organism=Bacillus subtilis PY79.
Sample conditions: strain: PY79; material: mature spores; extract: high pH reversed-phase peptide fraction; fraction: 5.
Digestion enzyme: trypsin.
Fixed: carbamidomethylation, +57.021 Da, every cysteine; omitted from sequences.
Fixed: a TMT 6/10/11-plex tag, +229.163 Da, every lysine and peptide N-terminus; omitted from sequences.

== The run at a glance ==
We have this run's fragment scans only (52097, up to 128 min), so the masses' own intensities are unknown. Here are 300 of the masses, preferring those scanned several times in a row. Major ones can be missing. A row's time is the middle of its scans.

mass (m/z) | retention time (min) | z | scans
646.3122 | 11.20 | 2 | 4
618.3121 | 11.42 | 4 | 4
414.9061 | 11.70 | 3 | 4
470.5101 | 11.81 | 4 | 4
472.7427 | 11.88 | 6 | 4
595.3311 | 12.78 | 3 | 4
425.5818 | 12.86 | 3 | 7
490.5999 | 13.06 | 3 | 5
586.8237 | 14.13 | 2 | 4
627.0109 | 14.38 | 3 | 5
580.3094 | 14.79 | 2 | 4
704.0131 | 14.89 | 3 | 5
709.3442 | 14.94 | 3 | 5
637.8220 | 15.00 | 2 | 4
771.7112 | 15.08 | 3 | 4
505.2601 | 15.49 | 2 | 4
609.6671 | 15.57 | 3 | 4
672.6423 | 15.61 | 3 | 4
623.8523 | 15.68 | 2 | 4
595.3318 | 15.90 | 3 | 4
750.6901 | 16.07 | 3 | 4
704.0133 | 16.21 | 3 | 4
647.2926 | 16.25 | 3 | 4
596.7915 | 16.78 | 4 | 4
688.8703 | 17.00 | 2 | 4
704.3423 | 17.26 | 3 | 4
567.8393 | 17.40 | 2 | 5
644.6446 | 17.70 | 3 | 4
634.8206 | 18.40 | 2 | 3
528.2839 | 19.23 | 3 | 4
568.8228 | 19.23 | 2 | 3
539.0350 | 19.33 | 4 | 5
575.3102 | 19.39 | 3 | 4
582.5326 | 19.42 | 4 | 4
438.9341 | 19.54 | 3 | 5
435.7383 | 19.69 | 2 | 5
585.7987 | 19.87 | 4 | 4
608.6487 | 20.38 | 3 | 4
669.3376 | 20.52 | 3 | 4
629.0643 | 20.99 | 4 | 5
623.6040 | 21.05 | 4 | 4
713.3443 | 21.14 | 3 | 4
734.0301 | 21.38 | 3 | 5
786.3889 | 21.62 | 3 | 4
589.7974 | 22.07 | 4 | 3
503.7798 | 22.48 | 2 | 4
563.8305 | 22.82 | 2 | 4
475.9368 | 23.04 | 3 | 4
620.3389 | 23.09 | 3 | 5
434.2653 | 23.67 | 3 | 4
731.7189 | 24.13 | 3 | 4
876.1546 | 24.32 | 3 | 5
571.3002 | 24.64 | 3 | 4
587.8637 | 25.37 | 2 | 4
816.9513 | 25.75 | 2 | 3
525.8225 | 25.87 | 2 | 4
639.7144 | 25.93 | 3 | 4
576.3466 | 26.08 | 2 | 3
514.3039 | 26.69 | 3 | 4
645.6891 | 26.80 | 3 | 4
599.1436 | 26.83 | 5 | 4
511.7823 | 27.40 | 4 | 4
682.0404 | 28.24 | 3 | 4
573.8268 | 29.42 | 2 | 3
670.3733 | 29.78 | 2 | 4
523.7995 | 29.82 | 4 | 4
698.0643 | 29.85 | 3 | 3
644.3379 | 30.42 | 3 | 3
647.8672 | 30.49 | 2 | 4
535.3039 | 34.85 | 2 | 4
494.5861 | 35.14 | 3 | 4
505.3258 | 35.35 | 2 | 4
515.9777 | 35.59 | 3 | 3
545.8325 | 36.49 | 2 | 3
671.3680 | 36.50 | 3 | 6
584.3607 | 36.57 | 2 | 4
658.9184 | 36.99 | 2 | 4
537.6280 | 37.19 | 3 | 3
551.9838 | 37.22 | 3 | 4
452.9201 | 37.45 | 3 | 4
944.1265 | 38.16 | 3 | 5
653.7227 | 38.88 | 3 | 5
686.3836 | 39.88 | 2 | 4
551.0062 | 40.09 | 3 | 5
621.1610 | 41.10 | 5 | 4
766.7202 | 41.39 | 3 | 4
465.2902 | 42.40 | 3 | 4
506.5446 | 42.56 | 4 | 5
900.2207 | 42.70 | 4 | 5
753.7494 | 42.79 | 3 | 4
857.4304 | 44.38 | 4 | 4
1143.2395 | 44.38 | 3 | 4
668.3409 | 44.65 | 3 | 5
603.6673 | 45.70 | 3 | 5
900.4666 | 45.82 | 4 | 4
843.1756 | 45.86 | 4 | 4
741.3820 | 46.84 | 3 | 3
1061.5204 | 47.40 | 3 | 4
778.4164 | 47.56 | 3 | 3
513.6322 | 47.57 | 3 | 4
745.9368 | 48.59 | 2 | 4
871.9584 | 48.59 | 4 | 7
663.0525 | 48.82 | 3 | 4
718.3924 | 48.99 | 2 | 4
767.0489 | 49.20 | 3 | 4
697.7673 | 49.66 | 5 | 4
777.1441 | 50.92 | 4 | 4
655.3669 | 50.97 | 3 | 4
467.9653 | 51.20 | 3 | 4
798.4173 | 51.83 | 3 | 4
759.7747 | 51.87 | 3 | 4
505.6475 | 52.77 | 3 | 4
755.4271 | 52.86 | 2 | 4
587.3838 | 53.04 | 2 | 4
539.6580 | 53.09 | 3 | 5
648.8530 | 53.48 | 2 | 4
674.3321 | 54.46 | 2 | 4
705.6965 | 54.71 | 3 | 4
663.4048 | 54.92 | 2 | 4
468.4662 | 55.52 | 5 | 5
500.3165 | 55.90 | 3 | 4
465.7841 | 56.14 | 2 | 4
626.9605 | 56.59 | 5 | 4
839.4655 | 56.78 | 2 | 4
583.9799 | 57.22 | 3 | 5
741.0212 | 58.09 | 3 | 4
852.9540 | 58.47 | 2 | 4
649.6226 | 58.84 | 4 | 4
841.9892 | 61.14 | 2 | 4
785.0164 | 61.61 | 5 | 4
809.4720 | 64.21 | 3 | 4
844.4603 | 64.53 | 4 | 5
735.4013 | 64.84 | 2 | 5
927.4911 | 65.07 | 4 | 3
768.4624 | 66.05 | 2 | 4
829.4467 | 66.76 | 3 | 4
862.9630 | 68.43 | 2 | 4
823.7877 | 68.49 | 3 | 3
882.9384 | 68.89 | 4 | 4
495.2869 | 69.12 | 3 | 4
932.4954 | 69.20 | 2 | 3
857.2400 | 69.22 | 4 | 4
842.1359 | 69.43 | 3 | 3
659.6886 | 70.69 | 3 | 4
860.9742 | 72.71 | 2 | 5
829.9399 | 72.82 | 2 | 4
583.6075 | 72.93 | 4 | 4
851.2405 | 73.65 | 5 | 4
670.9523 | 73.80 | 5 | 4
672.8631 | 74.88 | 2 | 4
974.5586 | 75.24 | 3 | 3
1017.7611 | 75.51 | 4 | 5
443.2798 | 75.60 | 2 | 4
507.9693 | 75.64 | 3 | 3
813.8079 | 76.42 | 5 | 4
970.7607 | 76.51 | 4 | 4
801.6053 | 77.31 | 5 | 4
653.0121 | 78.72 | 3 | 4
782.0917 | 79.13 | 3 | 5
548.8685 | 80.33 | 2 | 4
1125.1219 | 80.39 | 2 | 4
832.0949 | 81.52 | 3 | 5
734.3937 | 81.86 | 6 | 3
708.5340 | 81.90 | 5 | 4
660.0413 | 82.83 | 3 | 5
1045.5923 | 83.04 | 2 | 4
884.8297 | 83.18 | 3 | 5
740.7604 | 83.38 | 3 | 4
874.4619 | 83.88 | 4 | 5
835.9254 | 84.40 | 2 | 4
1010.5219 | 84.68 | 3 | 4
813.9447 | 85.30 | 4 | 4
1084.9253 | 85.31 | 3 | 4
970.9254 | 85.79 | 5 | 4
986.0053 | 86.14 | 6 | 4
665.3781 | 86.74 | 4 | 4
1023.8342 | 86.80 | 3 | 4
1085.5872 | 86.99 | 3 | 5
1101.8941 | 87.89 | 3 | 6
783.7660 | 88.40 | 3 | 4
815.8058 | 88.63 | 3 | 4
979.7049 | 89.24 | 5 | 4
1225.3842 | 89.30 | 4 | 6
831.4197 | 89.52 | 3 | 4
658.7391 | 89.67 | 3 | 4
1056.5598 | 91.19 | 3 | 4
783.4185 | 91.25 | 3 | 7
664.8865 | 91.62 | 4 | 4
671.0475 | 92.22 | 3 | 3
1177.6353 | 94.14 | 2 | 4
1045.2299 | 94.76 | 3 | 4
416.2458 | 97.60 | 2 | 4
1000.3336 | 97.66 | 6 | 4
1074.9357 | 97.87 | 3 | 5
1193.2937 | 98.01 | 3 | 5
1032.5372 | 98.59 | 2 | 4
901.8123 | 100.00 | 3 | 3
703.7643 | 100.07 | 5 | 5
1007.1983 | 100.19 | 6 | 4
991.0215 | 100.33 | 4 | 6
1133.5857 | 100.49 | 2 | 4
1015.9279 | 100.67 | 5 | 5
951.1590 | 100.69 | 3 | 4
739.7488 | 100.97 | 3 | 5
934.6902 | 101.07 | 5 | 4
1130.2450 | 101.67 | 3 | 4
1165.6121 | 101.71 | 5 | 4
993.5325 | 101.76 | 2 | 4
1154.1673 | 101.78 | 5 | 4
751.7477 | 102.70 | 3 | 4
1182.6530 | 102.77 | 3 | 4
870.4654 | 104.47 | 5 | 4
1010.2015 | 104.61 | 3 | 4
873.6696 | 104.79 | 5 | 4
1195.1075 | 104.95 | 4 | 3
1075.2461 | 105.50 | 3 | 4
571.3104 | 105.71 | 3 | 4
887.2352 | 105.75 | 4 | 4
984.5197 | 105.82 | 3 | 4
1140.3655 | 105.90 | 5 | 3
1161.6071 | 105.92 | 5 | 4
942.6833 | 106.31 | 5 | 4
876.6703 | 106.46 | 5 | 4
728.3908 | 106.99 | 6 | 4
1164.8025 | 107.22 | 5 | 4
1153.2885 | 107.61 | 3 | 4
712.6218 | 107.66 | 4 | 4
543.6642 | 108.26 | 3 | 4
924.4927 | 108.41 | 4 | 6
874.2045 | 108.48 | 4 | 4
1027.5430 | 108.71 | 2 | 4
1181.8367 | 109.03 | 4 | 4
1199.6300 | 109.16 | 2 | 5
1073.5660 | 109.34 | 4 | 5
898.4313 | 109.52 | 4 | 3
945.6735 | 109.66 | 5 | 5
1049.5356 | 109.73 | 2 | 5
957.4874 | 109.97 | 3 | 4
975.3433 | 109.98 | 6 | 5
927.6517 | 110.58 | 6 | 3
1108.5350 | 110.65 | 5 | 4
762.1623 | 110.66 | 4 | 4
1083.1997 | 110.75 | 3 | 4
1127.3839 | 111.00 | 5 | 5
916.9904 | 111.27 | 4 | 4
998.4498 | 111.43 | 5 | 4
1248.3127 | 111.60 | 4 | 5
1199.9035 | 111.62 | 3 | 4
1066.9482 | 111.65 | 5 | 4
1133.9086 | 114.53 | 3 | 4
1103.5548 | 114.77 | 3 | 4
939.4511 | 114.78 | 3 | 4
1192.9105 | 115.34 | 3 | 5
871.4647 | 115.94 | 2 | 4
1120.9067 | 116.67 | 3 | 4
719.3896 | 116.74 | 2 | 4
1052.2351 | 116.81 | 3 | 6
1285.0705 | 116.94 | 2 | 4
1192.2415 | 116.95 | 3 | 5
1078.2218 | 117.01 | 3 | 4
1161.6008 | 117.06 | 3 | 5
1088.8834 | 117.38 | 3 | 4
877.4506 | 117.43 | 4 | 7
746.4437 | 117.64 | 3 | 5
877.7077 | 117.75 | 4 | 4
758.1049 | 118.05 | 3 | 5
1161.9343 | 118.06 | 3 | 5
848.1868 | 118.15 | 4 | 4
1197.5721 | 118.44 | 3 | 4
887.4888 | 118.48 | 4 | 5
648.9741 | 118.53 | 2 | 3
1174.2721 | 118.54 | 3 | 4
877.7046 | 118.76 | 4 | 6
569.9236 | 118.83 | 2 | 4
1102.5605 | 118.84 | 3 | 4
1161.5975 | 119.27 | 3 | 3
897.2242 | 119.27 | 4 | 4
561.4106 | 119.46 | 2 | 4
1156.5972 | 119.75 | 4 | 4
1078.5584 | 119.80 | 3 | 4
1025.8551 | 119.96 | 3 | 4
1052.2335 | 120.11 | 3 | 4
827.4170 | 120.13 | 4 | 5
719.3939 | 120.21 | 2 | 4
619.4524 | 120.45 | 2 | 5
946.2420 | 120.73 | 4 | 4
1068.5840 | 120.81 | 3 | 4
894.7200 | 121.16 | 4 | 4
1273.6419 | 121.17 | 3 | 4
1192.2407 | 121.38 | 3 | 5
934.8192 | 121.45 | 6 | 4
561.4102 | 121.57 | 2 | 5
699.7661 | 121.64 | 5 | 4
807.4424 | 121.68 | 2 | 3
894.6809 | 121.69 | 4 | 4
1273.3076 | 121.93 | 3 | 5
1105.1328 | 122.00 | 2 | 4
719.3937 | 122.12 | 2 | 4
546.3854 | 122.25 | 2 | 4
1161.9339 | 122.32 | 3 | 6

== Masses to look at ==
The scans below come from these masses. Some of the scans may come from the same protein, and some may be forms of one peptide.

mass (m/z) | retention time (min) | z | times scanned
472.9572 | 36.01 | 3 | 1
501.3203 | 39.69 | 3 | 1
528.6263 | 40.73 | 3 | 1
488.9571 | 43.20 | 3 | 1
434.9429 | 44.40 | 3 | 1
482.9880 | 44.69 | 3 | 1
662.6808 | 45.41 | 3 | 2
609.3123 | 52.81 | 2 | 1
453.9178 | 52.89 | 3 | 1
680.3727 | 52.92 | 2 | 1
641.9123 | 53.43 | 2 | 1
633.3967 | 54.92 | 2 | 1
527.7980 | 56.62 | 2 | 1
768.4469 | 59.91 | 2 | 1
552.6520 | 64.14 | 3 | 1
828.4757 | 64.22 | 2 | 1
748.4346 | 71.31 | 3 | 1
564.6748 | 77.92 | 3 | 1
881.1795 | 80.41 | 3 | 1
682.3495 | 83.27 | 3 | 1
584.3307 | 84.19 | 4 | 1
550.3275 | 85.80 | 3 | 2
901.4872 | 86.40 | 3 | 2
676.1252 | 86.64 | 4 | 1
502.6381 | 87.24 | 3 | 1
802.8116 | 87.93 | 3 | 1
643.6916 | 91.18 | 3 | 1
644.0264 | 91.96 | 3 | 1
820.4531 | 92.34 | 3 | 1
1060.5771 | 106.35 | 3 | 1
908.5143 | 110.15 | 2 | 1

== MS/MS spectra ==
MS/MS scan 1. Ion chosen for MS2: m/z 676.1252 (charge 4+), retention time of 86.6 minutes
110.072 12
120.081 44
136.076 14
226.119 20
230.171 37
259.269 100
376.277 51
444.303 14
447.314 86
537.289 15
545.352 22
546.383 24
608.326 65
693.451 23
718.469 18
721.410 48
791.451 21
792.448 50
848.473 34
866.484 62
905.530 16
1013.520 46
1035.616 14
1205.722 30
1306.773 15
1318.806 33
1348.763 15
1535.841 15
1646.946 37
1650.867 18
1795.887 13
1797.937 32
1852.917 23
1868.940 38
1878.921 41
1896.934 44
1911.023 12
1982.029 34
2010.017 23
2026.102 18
Identified fragments:
376.277,y1 +K
447.314,y2 +A
546.383,y3 +V
693.451,y4 +F
537.289,b3 +GSY
608.326,b4 +A
721.410,b5 +I
792.448,b6 +A
905.530,b7 +L
120.081,Imm-F
136.076,Imm-Y
230.171,whole tag
Proposed peptides:
#1 GSYAIALFDNDIRETIFVAK: 90%

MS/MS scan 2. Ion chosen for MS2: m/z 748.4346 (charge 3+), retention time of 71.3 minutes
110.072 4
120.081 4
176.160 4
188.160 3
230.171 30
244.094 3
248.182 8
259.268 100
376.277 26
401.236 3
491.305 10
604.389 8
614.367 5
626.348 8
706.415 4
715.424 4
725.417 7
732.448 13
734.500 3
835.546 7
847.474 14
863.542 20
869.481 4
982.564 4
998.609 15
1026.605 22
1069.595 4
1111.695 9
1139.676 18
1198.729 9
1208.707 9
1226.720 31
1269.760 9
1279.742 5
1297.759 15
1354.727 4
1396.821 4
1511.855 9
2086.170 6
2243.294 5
Identified fragments:
376.277,y1 +K
491.305,y2 +D
604.389,y3 +L
732.448,y4 +Q
847.474,y5 +N[+0.9840]
734.500,b2 +FK
863.542,b3 +E
1026.605,b4 +Y
1226.720,b6 +LS
1297.759,b7 +A
1396.821,b8 +V
1511.855,b9 +N[+0.9840]
715.424,y4-NH3
1208.707,b6-H2O
1279.742,b7-H2O
835.546,a3
998.609,a4
1198.729,a6
1269.760,a7
2243.294,precursor
244.094,internal-N[+0.9840]Q
120.081,Imm-F
230.171,whole tag
Proposed peptides:
#1 FKEYLSAVN[+0.9840]QLDK: 99%

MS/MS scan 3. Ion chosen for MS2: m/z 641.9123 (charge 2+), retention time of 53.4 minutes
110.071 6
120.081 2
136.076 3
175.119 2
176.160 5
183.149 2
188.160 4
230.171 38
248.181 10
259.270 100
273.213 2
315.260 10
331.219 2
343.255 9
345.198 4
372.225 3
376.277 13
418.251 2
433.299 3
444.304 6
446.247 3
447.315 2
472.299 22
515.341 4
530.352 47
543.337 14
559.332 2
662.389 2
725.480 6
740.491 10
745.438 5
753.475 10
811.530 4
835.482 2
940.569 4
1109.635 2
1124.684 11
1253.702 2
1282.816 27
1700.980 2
Identified fragments:
376.277,y1 +K
433.299,y2 +G
530.352,y3 +P
740.491,y5 +PI
811.530,y6 +A
940.569,y7 +E
343.255,b1 +I
472.299,b2 +E
543.337,b3 +A
753.475,b5 +PI
315.260,a1
444.304,a2
515.341,a3
725.480,a5
1282.816,precursor
230.171,whole tag
Proposed peptides:
#1 IEAPIPGK: 99%

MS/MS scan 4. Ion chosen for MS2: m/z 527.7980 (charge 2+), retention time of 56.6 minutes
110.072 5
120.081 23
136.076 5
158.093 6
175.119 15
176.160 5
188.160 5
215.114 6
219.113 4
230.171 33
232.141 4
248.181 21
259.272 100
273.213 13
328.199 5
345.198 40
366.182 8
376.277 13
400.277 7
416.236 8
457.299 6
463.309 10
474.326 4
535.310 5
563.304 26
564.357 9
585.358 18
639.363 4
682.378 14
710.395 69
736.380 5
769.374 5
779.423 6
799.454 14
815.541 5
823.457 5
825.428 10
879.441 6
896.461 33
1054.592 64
Identified fragments:
175.119,y1 +R
232.141,y2 +G
639.363,y5 +FFI
710.395,y6 +A
345.198,b1 +N[+0.9840]
416.236,b2 +A
563.304,b3 +F
823.457,b5 +FI
158.093,y1-NH3
215.114,y2-NH3
328.199,y3-NH3
535.310,a3
1054.592,precursor
366.182,internal-AFF
120.081,Imm-F
230.171,whole tag
Proposed peptides:
#1 N[+0.9840]AFFIGR: 99%

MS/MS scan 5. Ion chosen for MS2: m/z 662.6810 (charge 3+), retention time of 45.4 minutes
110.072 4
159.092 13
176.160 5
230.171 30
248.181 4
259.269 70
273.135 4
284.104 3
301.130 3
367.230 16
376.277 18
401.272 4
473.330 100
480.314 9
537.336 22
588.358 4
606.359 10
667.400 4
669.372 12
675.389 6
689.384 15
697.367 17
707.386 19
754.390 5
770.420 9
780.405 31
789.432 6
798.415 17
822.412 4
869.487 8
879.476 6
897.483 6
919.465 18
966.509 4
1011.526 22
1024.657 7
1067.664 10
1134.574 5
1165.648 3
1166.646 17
Identified fragments:
376.277,y1 +K
473.330,y2 +P
588.358,y3 +D
675.389,y4 +S
789.432,y5 +N
367.230,b1 +H
480.314,b2 +L
537.336,b3 +G
697.367,b4 +C
798.415,b5 +T
897.483,b6 +V
1011.526,b7 +N
780.405,b5-H2O
879.476,b6-H2O
669.372,a4
770.420,a5
869.487,a6
273.135,internal-NW-CO
301.130,internal-NW
110.072,Imm-H
159.092,Imm-W
230.171,whole tag
Proposed peptides:
#1 HLGCTVNWNSDPK: 99%

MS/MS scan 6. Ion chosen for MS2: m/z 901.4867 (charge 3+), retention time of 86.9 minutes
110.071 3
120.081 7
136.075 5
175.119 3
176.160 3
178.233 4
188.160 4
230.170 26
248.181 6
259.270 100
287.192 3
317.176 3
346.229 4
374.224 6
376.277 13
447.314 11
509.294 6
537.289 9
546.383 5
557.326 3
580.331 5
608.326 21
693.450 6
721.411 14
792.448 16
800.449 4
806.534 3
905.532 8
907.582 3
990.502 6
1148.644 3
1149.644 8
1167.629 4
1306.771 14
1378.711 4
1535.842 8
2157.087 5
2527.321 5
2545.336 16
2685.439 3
Identified fragments:
376.277,y1 +K
447.314,y2 +A
546.383,y3 +V
693.450,y4 +F
806.534,y5 +I
907.582,y6 +T
1306.771,y9 +NRE
1535.842,y11 +ND
287.192,b1 +G
374.224,b2 +S
537.289,b3 +Y
608.326,b4 +A
721.411,b5 +I
792.448,b6 +A
905.532,b7 +L
1167.629,b9 +FD
2157.087,b17
346.229,a2
509.294,a3
580.331,a4
120.081,Imm-F
136.075,Imm-Y
230.170,whole tag
Proposed peptides:
#1 GSYAIALFDNDNRETIFVAK: 99%

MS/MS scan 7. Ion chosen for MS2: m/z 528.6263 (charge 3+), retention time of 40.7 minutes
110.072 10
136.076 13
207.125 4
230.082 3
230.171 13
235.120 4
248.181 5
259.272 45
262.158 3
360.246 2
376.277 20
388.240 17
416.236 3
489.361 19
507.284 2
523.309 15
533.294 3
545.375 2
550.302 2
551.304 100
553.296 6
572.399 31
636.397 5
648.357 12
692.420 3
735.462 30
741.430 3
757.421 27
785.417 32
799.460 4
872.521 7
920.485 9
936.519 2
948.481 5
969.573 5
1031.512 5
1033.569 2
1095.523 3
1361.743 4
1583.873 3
Identified fragments:
376.277,y1 +K
489.361,y2 +L
636.397,y3 +M[+15.9949]
799.460,y4 +Y
936.519,y5 +H
1033.569,y6 +P
388.240,b2 +GT
551.304,b3 +Y
648.357,b4 +P
785.417,b5 +H
948.481,b6 +Y
1095.523,b7 +M[+15.9949]
572.399,y3-CH4SO
735.462,y4-CH4SO
872.521,y5-CH4SO
969.573,y6-CH4SO
533.294,b3-H2O
1031.512,b7-CH4SO
360.246,a2
523.309,a3
757.421,a5
920.485,a6
1583.873,precursor
207.125,internal-PH-CO
235.120,internal-PH
110.072,Imm-H
136.076,Imm-Y
230.171,whole tag
Proposed peptides:
#1 GTYPHYM[+15.9949]LK: 99%

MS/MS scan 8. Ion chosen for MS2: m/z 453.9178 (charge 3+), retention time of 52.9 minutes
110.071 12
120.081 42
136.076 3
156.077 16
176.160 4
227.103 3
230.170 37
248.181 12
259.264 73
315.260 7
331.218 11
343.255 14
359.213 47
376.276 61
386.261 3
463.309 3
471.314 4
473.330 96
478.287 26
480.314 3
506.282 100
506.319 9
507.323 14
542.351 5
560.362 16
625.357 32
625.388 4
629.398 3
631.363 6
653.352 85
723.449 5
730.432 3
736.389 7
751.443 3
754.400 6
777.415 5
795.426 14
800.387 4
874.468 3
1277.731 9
Identified fragments:
376.276,y1 +K
473.330,y2 +P
560.362,y3 +S
359.213,b1 +E
506.282,b2 +F
653.352,b3 +F
800.387,b4 +M[+15.9949]
542.351,y3-H2O
736.389,b4-CH4SO
331.218,a1
478.287,a2
625.357,a3
120.081,Imm-F
230.170,whole tag
Proposed peptides:
#1 EFFM[+15.9949]SPK: 99%

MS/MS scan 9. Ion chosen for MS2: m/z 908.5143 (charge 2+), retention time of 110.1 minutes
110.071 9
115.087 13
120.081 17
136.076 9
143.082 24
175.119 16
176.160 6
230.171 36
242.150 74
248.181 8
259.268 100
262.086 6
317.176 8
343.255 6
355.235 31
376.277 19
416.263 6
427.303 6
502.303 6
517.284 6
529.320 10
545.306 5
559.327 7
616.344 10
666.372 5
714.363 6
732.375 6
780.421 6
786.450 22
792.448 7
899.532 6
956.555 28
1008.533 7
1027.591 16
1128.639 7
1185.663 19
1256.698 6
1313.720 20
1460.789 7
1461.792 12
Identified fragments: -
Proposed peptides: unknown

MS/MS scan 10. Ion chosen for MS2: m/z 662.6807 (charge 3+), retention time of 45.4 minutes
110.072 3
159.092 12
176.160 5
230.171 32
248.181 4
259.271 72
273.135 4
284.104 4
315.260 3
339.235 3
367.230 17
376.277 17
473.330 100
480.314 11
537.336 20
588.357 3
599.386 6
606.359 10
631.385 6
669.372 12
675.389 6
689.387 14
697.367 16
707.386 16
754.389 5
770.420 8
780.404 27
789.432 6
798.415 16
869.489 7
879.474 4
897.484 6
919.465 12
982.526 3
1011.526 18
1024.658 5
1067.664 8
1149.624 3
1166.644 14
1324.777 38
The same precursor as scan 5 and at about the same time. The peaks in common include scan 5's b5, b6, b7, y1, y2, y3, y4 and y5.
Identified fragments:
376.277,y1 +K
473.330,y2 +P
588.357,y3 +D
675.389,y4 +S
789.432,y5 +N
367.230,b1 +H
480.314,b2 +L
537.336,b3 +G
697.367,b4 +C
798.415,b5 +T
897.484,b6 +V
1011.526,b7 +N
780.404,b5-H2O
879.474,b6-H2O
339.235,a1
669.372,a4
770.420,a5
869.489,a6
110.072,Imm-H
159.092,Imm-W
230.171,whole tag
Proposed peptides:
#1 HLGCTVNWNSDPK: 99%

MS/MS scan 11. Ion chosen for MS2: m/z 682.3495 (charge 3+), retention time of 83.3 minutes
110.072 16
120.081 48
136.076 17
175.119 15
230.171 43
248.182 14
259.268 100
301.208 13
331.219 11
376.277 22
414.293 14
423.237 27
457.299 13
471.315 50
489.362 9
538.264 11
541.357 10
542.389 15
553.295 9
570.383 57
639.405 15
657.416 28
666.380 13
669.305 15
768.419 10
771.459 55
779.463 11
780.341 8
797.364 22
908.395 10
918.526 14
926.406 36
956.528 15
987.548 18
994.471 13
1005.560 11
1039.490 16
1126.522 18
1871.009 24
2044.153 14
Identified fragments:
175.119,y1 +R
423.237,y3 +TF
538.264,y4 +D
669.305,y5 +M
797.364,y6 +Q
926.406,y7 +E
1039.490,y8 +I
1126.522,y9 +S
301.208,b1 +A
414.293,b2 +I
471.315,b3 +G
570.383,b4 +V
657.416,b5 +S
771.459,b6 +N
918.526,b7 +F
1005.560,b8 +S
780.341,y6-NH3
908.395,y7-H2O
639.405,b5-H2O
987.548,b8-H2O
542.389,a4
120.081,Imm-F
230.171,whole tag
Proposed peptides:
#1 AIGVSNFSIEQMDTFR selected as M+1: 99%

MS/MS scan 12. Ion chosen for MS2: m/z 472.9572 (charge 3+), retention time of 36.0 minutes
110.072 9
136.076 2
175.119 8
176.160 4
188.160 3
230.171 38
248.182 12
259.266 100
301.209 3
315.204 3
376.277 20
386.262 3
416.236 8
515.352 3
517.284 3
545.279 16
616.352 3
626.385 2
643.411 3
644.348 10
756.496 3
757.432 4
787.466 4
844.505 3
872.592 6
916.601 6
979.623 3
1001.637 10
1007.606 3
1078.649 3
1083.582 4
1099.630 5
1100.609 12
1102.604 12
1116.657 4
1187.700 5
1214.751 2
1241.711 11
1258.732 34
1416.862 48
Identified fragments:
175.119,y1 +R
872.592,y5
1001.637,y6 +E
1116.657,y7 +D
301.209,b1 +A
416.236,b2 +D
545.279,b3 +E
644.348,b4 +V
757.432,b5 +L
515.352,y2-NH3
643.411,y3-NH3
756.496,y4-NH3
1099.630,y7-NH3
517.284,a3
616.352,a4
1416.862,precursor
230.171,whole tag
Proposed peptides:
#1 ADEVLQKR: 99%

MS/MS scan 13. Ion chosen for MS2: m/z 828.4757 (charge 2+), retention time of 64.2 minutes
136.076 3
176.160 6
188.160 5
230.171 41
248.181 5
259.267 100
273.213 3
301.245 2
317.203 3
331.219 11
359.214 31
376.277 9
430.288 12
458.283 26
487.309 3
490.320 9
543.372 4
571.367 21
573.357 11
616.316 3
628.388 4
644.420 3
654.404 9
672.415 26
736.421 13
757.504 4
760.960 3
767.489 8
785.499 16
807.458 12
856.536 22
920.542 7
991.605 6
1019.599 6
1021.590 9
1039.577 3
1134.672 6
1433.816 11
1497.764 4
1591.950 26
Identified fragments:
376.277,y1 +K
490.320,y2 +N
359.214,b1 +E
458.283,b2 +V
571.367,b3 +L
672.415,b4 +T
785.499,b5 +L
856.536,b6 +A
1019.599,b7 +Y
573.357,y3-CH4SO
736.421,y4-CH4SO
807.458,y5-CH4SO
920.542,y6-CH4SO
1021.590,y7-CH4SO
1134.672,y8-CH4SO
654.404,b4-H2O
767.489,b5-H2O
331.219,a1
430.288,a2
543.372,a3
644.420,a4
757.504,a5
991.605,a7
136.076,Imm-Y
230.171,whole tag
Proposed peptides:
#1 EVLTLAYM[+15.9949]NK: 99%

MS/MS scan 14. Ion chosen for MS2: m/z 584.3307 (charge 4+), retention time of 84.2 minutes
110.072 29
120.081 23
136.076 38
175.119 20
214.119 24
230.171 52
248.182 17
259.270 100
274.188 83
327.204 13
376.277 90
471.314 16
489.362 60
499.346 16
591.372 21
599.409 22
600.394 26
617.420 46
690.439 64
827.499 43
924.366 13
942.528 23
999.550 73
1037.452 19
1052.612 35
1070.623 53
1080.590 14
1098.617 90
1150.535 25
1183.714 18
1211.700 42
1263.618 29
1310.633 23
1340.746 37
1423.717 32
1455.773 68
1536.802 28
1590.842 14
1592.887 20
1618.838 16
Identified fragments:
376.277,y1 +K
489.362,y2 +L
617.420,y3 +Q
591.372,b3 +FTL
690.439,b4 +V
827.499,b5 +H
942.528,b6 +N[+0.9840]
999.550,b7 +G
1098.617,b8 +V
1211.700,b9 +I
1340.746,b10 +E
1455.773,b11 +N[+0.9840]
1618.838,b12 +Y
599.409,y3-H2O
600.394,y3-NH3
1070.623,a8
1183.714,a9
1590.842,a12
110.072,Imm-H
120.081,Imm-F
136.076,Imm-Y
230.171,whole tag
Proposed peptides:
#1 FTLVHN[+0.9840]GVIEN[+0.9840]YVQLK: 95%

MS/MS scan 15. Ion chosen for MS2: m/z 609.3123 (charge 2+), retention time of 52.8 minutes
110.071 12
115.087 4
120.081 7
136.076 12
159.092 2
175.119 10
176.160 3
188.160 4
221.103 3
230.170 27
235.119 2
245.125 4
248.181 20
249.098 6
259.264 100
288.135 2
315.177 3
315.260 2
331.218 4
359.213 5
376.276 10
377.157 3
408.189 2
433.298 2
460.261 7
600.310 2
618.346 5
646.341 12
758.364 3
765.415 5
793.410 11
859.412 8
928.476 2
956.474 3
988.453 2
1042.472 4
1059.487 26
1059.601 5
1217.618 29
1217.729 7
Identified fragments:
175.119,y1 +R
758.364,y5
859.412,y6 +T
359.213,b1 +E
460.261,b2 +T
646.341,b3 +W
793.410,b4 +F
956.474,b5 +Y
245.125,y2-NH3
408.189,y3-NH3
331.218,a1
618.346,a3
765.415,a4
928.476,a5
600.310,precursor-H2O++
1217.618,precursor
120.081,Imm-F
136.076,Imm-Y
159.092,Imm-W
230.170,whole tag
Proposed peptides:
#1 ETWFYSR: 99%

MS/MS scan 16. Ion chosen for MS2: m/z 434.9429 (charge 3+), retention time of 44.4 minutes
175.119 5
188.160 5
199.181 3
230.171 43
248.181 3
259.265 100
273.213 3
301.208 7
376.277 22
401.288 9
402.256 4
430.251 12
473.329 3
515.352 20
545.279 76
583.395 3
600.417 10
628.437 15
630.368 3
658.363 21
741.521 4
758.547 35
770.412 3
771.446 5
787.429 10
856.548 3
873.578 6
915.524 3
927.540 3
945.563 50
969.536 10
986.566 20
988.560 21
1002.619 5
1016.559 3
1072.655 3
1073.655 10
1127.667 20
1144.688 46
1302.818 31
Identified fragments:
376.277,y1 +K
758.547,y4 +LLR
873.578,y5 +D
1002.619,y6 +E
301.208,b1 +A
430.251,b2 +E
545.279,b3 +D
658.363,b4 +L
771.446,b5 +L
927.540,b6 +R
515.352,y2-NH3
628.437,y3-NH3
741.521,y4-NH3
856.548,y5-NH3
273.213,a1
402.256,a2
630.368,a4
1302.818,precursor
230.171,whole tag
Proposed peptides:
#1 AEDLLRK: 90%
#2 AEDLIKR: 10%
More than one peptide fits the precursor and some of the fragments.

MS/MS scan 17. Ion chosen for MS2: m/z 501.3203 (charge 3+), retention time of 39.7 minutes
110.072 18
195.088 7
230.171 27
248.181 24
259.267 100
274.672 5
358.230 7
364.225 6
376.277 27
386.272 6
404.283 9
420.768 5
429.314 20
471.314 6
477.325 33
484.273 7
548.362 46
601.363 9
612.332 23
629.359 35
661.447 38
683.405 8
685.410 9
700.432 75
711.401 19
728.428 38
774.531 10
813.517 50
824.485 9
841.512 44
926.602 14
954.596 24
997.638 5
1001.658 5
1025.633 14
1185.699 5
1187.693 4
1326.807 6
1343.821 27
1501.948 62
Identified fragments:
376.277,y1 +K
477.325,y2 +T
548.362,y3 +A
661.447,y4 +L
774.531,y5 +I
1001.658,y7 +QV
386.272,b1 +R
629.359,b3 +DQ
728.428,b4 +V
841.512,b5 +I
954.596,b6 +L
1025.633,b7 +A
484.273,b2-NH3
612.332,b3-NH3
711.401,b4-NH3
824.485,b5-NH3
601.363,a3
700.432,a4
813.517,a5
926.602,a6
997.638,a7
1501.948,precursor
230.171,whole tag
Proposed peptides:
#1 RDQVILATK: 99%

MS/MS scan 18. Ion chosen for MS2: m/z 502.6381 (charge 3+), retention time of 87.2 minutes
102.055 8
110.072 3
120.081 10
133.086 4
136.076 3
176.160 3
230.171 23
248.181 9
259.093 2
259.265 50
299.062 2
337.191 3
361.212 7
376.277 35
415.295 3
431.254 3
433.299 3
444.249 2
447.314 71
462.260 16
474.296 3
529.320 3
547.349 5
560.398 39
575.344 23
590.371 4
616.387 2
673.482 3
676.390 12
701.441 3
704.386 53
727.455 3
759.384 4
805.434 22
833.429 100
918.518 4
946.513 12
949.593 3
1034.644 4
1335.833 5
Identified fragments:
376.277,y1 +K
447.314,y2 +A
560.398,y3 +L
673.482,y4 +I
361.212,b1 +M
462.260,b2 +T
575.344,b3 +L
704.386,b4 +E
833.429,b5 +E
946.513,b6 +I
444.249,b2-H2O
547.349,a3
676.390,a4
805.434,a5
918.518,a6
259.093,internal-EE
102.055,Imm-E
230.171,whole tag
Proposed peptides:
#1 MTLEEILAK: 99%

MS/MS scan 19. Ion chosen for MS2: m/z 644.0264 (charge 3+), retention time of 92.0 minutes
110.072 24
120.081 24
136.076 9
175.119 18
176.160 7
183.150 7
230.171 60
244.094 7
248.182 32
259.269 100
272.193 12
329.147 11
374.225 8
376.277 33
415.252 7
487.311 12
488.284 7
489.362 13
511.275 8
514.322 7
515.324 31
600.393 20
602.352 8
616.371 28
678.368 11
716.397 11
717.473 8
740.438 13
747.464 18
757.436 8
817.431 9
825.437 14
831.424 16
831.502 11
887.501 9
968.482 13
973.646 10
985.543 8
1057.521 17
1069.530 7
Identified fragments:
376.277,y1 +K
489.362,y2 +L
678.368,b4
825.437,b5 +F
272.193,y3-NH3++
600.393,y4-NH3
487.311,a3
120.081,Imm-F
136.076,Imm-Y
230.171,whole tag
Proposed peptides:
#1 GLDYFVCVEGALK selected as M+1: 70%

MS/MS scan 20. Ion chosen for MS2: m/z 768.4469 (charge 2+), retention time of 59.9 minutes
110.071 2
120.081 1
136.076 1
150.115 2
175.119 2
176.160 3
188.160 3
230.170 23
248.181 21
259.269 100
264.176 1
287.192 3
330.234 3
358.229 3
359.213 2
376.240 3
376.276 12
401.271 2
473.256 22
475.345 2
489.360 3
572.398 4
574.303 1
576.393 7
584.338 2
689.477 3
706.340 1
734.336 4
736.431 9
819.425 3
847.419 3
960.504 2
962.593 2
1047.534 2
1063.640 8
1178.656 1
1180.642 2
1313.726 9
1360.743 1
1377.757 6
Identified fragments:
376.276,y1 +K
489.360,y2 +L
576.393,y3 +S
689.477,y4 +I
962.593,y6 +CI
1063.640,y7 +T
1178.656,y8 +N[+0.9840]
287.192,b1 +G
358.229,b2 +A
473.256,b3 +N[+0.9840]
574.303,b4 +T
734.336,b5 +C
847.419,b6 +I
960.504,b7 +I
1047.534,b8 +S
330.234,a2
706.340,a5
819.425,a6
230.170,whole tag
Proposed peptides:
#1 GAN[+0.9840]TCIISLK: 99%

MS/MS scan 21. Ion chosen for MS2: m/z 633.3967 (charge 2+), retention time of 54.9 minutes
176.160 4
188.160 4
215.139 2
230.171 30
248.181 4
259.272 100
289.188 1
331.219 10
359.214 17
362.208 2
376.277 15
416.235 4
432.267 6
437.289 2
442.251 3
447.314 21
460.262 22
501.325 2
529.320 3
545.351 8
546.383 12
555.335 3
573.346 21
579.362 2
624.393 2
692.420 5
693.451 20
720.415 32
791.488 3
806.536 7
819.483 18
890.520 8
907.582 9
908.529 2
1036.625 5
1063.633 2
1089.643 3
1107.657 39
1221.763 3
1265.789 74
Compared with scan 1, this peptide measures about 1435.69 Da lighter. The peaks in common include scan 1's y1, y2, y3 and y4.
Identified fragments:
376.277,y1 +K
447.314,y2 +A
546.383,y3 +V
693.451,y4 +F
806.536,y5 +I
907.582,y6 +T
359.214,b1 +E
460.262,b2 +T
573.346,b3 +I
720.415,b4 +F
819.483,b5 +V
890.520,b6 +A
442.251,b2-H2O
555.335,b3-H2O
331.219,a1
432.267,a2
545.351,a3
692.420,a4
791.488,a5
624.393,precursor-H2O++
1265.789,precursor
215.139,internal-TI
362.208,internal-TIF
230.171,whole tag
Proposed peptides:
#1 ETIFVAK: 99%

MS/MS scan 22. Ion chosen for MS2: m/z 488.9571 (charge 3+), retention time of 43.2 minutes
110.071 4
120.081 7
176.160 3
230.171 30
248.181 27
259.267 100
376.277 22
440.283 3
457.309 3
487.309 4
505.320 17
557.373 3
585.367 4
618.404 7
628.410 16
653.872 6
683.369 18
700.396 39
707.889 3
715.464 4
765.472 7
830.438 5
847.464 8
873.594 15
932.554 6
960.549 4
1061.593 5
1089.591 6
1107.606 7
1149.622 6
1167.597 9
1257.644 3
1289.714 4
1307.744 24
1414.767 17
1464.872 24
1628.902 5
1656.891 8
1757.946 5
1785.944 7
Identified fragments:
376.277,y1 +K
505.320,y2 +E
618.404,y3 +L
765.472,y4 +F
457.309,b2 +RA
585.367,b3 +Q
700.396,b4 +D
847.464,b5 +F
960.549,b6 +L
1089.591,b7 +E
487.309,y2-H2O
1061.593,y7-H2O
440.283,b2-NH3
683.369,b4-NH3
830.438,b5-NH3
557.373,a3
932.554,a6
120.081,Imm-F
230.171,whole tag
Proposed peptides:
#1 RAQDFLEK: 99%

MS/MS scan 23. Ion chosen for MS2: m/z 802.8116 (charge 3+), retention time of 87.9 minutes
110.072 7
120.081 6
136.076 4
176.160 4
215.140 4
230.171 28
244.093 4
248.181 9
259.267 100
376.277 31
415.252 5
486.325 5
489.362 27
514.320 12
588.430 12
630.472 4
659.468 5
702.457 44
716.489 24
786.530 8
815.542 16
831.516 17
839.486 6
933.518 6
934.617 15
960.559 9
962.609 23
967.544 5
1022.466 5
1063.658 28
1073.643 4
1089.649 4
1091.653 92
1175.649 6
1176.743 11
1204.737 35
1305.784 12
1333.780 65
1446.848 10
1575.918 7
Identified fragments:
376.277,y1 +K
489.362,y2 +L
588.430,y3 +V
659.468,y4 +A
716.489,y5 +G
831.516,y6 +N[+0.9840]
960.559,y7 +E
1073.643,y8 +L
702.457,b2 +KD
815.542,b3 +L
962.609,b4 +F
1091.653,b5 +E
1204.737,b6 +L
1333.780,b7 +E
1575.918,b9 +LE
934.617,a4
1063.658,a5
1176.743,a6
1305.784,a7
244.093,internal-N[+0.9840]GA
120.081,Imm-F
230.171,whole tag
Proposed peptides:
#1 KDLFELELEN[+0.9840]GAVLK: 99%

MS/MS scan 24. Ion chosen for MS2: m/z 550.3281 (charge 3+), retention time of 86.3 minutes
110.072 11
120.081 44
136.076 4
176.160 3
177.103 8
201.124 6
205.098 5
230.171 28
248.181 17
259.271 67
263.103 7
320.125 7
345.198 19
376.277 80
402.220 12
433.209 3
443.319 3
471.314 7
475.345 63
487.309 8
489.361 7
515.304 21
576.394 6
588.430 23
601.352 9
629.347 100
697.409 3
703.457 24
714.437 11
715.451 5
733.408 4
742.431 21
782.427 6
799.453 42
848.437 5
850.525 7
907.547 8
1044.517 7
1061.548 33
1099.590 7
Identified fragments:
376.277,y1 +K
475.345,y2 +V
588.430,y3 +L
703.457,y4 +D
850.525,y5 +F
907.547,y6 +G
629.347,b4
742.431,b5 +I
799.453,b6 +G
1061.548,b8 +FD
782.427,b6-NH3
1044.517,b8-NH3
601.352,a4
714.437,a5
177.103,internal-GF-CO
205.098,internal-GF
263.103,internal-FD
320.125,internal-GFD
433.209,internal-DIGF
120.081,Imm-F
230.171,whole tag
Proposed peptides:
#1 NGIDIGFDLVK: 99%

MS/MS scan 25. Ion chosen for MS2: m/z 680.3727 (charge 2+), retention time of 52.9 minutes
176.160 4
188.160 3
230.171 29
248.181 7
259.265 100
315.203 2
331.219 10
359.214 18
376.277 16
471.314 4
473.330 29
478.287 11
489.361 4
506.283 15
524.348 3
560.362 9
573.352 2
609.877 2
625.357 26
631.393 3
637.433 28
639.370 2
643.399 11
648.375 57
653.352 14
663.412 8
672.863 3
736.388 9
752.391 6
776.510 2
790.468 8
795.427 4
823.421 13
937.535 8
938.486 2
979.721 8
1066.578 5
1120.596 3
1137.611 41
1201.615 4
Same neutral mass as scan 8, in a different charge state and at about the same time. Recurring here: that scan's b1, b2, b3, y1, y2 and y3.
Identified fragments:
376.277,y1 +K
473.330,y2 +P
560.362,y3 +S
359.214,b1 +E
506.283,b2 +F
653.352,b3 +F
643.399,y4-CH4SO
790.468,y5-CH4SO
937.535,y6-CH4SO
736.388,b4-CH4SO
823.421,b5-CH4SO
331.219,a1
478.287,a2
625.357,a3
648.375,precursor-CH4SO++
230.171,whole tag
Proposed peptides:
#1 EFFM[+15.9949]SPK: 99%

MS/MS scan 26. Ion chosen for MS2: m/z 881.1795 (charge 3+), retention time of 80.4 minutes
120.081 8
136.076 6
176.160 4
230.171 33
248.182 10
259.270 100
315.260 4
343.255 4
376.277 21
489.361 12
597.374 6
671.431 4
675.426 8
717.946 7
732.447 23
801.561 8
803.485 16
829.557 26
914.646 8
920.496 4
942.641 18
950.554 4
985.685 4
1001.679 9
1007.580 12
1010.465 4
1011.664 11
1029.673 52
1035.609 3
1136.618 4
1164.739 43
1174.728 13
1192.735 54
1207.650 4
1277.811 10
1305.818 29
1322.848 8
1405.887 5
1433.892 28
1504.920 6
Identified fragments:
376.277,y1 +K
489.361,y2 +L
675.426,y4 +GE
732.447,y5 +G
803.485,y6 +A
950.554,y7 +F
1007.580,y8 +G
1136.618,y9 +E
1207.650,y10 +A
343.255,b1 +L
829.557,b3 +KE
942.641,b4 +I
1029.673,b5 +S
1192.735,b6 +Y
1305.818,b7 +I
1433.892,b8 +Q
1504.920,b9 +A
1011.664,b5-H2O
1174.728,b6-H2O
315.260,a1
801.561,a3
914.646,a4
1001.679,a5
1164.739,a6
1405.887,a8
120.081,Imm-F
136.076,Imm-Y
230.171,whole tag
Proposed peptides:
#1 LKEISYIQAEGFAGGELK selected as M+1: 99%

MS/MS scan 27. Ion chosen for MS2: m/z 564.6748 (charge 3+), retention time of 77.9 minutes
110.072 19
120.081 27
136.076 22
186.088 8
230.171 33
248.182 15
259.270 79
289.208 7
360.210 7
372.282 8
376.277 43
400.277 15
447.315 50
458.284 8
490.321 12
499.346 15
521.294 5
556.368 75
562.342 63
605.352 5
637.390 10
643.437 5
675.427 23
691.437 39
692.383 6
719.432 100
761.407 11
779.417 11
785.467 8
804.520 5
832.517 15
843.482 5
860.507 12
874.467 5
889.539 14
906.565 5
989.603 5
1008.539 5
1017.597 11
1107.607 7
Identified fragments:
376.277,y1 +K
447.315,y2 +A
562.342,y3 +D
675.427,y4 +L
860.507,y6 +GQ
400.277,b2 +GI
499.346,b3 +V
556.368,b4 +G
719.432,b5 +Y
832.517,b6 +I
889.539,b7 +G
1017.597,b8 +Q
843.482,y6-NH3
372.282,a2
691.437,a5
804.520,a6
989.603,a8
186.088,internal-GQ
136.076,Imm-Y
230.171,whole tag
Proposed peptides:
#1 GIVGYIGQLDAK: 99%

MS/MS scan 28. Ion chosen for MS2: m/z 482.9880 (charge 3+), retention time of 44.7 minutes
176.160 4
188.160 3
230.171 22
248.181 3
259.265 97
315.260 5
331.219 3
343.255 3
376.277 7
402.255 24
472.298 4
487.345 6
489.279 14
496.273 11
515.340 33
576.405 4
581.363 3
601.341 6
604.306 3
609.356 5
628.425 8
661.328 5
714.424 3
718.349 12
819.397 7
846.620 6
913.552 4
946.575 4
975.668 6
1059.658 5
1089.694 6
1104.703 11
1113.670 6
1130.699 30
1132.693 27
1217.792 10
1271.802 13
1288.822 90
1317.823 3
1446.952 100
Identified fragments: -
Proposed peptides: unknown
Seems to contain ions of: TAIITGGDSGIGR/3 at m/z 482.94, with b2 402.255, y5 489.279, b3 515.340, y6 604.306, b4 628.425, y7 661.328, y8 718.349, y9 819.397

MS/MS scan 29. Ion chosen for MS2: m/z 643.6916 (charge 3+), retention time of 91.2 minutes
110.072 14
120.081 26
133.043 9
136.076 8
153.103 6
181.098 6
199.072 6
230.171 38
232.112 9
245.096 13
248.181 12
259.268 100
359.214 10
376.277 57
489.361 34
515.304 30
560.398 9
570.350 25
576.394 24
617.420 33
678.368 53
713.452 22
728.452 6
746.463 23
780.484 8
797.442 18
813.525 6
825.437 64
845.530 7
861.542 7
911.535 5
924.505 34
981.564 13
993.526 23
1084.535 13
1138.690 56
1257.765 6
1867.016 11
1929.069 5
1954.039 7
Identified fragments:
376.277,y1 +K
489.361,y2 +L
560.398,y3 +A
617.420,y4 +G
746.463,y5 +E
845.530,y6 +V
515.304,b3 +GLD
678.368,b4 +Y
825.437,b5 +F
924.505,b6 +V
1084.535,b7 +C
728.452,y5-H2O
797.442,a5
1929.069,precursor
120.081,Imm-F
133.043,Imm-C(cam)
136.076,Imm-Y
230.171,whole tag
Proposed peptides:
#1 GLDYFVCVEGALK: 99%

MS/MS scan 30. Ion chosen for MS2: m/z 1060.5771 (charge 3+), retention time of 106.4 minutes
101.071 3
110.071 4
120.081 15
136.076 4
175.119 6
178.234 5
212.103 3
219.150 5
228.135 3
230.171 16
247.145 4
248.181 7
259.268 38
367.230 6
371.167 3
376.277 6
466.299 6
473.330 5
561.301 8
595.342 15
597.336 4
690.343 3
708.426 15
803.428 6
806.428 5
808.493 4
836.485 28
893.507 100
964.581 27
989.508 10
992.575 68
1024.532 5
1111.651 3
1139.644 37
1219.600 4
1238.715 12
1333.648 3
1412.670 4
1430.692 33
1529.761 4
Identified fragments:
175.119,y1 +R
561.301,y5
690.343,y6 +E
803.428,y7 +L
989.508,y8 +W
1219.600,y10 +TE
1333.648,y11 +N
1430.692,y12 +P
1529.761,y13 +V
367.230,b1 +H
466.299,b2 +V
595.342,b3 +E
708.426,b4 +L
836.485,b5 +Q
893.507,b6 +G
992.575,b7 +V
1139.644,b8 +F
1238.715,b9 +V
808.493,a5
964.581,a7
1111.651,a8
212.103,internal-PN
219.150,internal-VF-CO
228.135,internal-VQ
247.145,internal-VF
101.071,Imm-Q
110.071,Imm-H
120.081,Imm-F
230.171,whole tag
Proposed peptides:
#1 HVELQGVFVQIGLVPNTEWLEGTVER selected as M+1: 98%

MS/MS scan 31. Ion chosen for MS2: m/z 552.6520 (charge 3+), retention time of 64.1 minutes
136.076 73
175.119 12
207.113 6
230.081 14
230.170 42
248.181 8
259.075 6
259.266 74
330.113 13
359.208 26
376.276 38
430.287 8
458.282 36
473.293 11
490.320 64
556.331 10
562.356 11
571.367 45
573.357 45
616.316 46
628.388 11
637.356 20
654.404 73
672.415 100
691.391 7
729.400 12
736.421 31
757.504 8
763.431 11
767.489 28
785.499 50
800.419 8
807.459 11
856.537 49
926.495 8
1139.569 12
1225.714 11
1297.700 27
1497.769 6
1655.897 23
Same neutral mass as scan 13, at another charge and at about the same time. Recurring here: scan 13's b2, b3, b4, b5, b6, y1 and y2.
Identified fragments:
376.276,y1 +K
490.320,y2 +N
637.356,y3 +M[+15.9949]
800.419,y4 +Y
458.282,b2 +EV
571.367,b3 +L
672.415,b4 +T
785.499,b5 +L
856.537,b6 +A
473.293,y2-NH3
573.357,y3-CH4SO
736.421,y4-CH4SO
807.459,y5-CH4SO
654.404,b4-H2O
767.489,b5-H2O
430.287,a2
757.504,a5
136.076,Imm-Y
230.170,whole tag
Proposed peptides:
#1 EVLTLAYM[+15.9949]NK: 99%

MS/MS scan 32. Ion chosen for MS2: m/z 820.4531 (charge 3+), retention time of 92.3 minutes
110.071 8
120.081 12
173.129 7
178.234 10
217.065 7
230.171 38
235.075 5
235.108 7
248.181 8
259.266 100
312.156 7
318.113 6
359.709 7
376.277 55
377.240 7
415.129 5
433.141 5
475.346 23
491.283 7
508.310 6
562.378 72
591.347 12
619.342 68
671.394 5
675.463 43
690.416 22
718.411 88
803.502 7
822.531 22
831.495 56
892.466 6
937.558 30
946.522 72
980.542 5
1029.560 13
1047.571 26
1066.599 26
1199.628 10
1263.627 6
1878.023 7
Identified fragments:
376.277,y1 +K
475.346,y2 +V
562.378,y3 +S
675.463,y4 +I
822.531,y5 +F
377.240,b1 +F
491.283,b3 +GG
619.342,b4 +Q
718.411,b5 +V
831.495,b6 +L
946.522,b7 +D
1047.571,b8 +T
1029.560,b8-H2O
1263.627,b10-H2O
591.347,a4
690.416,a5
803.502,a6
217.065,internal-M[+15.9949]S-H2O
235.075,internal-M[+15.9949]S
120.081,Imm-F
230.171,whole tag
Proposed peptides:
#1 FGGQVLDTM[+15.9949]SIENFISVK: 90%

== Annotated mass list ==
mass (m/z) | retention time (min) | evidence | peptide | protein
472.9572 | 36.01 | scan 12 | ADEVLQKR | ahpF
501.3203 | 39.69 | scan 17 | RDQVILATK | yhdN
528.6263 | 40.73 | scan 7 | GTYPHYM[+15.9949]LK | glmS
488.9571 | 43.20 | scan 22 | RAQDFLEK | artM
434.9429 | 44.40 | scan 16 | AEDLLRK | artM
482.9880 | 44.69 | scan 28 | not assigned | -
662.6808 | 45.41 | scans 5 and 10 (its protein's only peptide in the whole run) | HLGCTVNWNSDPK | qcrA (rests on one peptide)
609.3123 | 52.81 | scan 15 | ETWFYSR | hisI
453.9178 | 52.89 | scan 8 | EFFM[+15.9949]SPK | artM
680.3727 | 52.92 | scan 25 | EFFM[+15.9949]SPK | artM
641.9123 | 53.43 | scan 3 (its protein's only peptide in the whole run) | IEAPIPGK | spoIIIE (or a close relative) (rests on one peptide)
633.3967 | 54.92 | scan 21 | ETIFVAK | glmS
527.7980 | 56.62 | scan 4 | N[+0.9840]AFFIGR | glmS
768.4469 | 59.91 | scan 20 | GAN[+0.9840]TCIISLK | glmS
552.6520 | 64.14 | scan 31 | EVLTLAYM[+15.9949]NK | hisI
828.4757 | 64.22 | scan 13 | EVLTLAYM[+15.9949]NK | hisI
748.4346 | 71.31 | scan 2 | FKEYLSAVN[+0.9840]QLDK | yhdN
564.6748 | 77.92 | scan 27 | GIVGYIGQLDAK | glmS
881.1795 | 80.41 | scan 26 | LKEISYIQAEGFAGGELK selected as M+1 | glmS
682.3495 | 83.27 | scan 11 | AIGVSNFSIEQMDTFR selected as M+1 | yhdN
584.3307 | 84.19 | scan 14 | FTLVHN[+0.9840]GVIEN[+0.9840]YVQLK | glmS
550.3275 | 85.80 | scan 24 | NGIDIGFDLVK | glmS (or a close relative)
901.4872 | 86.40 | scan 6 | GSYAIALFDNDNRETIFVAK | glmS
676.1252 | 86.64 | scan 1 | GSYAIALFDNDIRETIFVAK | a variant or close relative of glmS
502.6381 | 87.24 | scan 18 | MTLEEILAK | ahpF
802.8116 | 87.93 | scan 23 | KDLFELELEN[+0.9840]GAVLK | ahpF
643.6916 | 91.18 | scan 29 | GLDYFVCVEGALK | glmS
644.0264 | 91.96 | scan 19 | GLDYFVCVEGALK selected as M+1 (uncertain) | glmS, if the peptide is right
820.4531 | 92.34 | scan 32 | FGGQVLDTM[+15.9949]SIENFISVK | ahpF
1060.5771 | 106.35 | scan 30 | HVELQGVFVQIGLVPNTEWLEGTVER selected as M+1 | ahpF
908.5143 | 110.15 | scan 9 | not assigned | -

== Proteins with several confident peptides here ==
- Scans 1, 4, 6, 7, 14, 20, 21, 24, 26, 27 and 29: 11 peptides of Glutamine--fructose-6-phosphate aminotransferase [isomerizing] (glmS, P0CI73) or of its close relatives. Scan 19 may belong here too.
- Scans 2, 11 and 17: 3 peptides of Aldo-keto reductase YhdN (yhdN, P80874). These scans cover residues 76-84, 151-166 and 238-250 of its 331 residues.
- Scans 8, 16, 22 and 25: 3 peptides of Arginine transport ATP-binding protein ArtM (artM, P54537). These scans cover residues 117-123, 222-228 and 231-238 of its 240 residues.
- Scans 12, 18, 23, 30 and 32: 5 peptides of NADH dehydrogenase (ahpF, P42974). These scans cover residues 185-193, 241-258, 292-306, 384-391 and 430-455 of its 509 residues.
- Scans 13, 15 and 31: 2 peptides of Histidine biosynthesis bifunctional protein HisIE (hisI, O34912). These scans cover residues 26-35 and 46-52 of its 209 residues.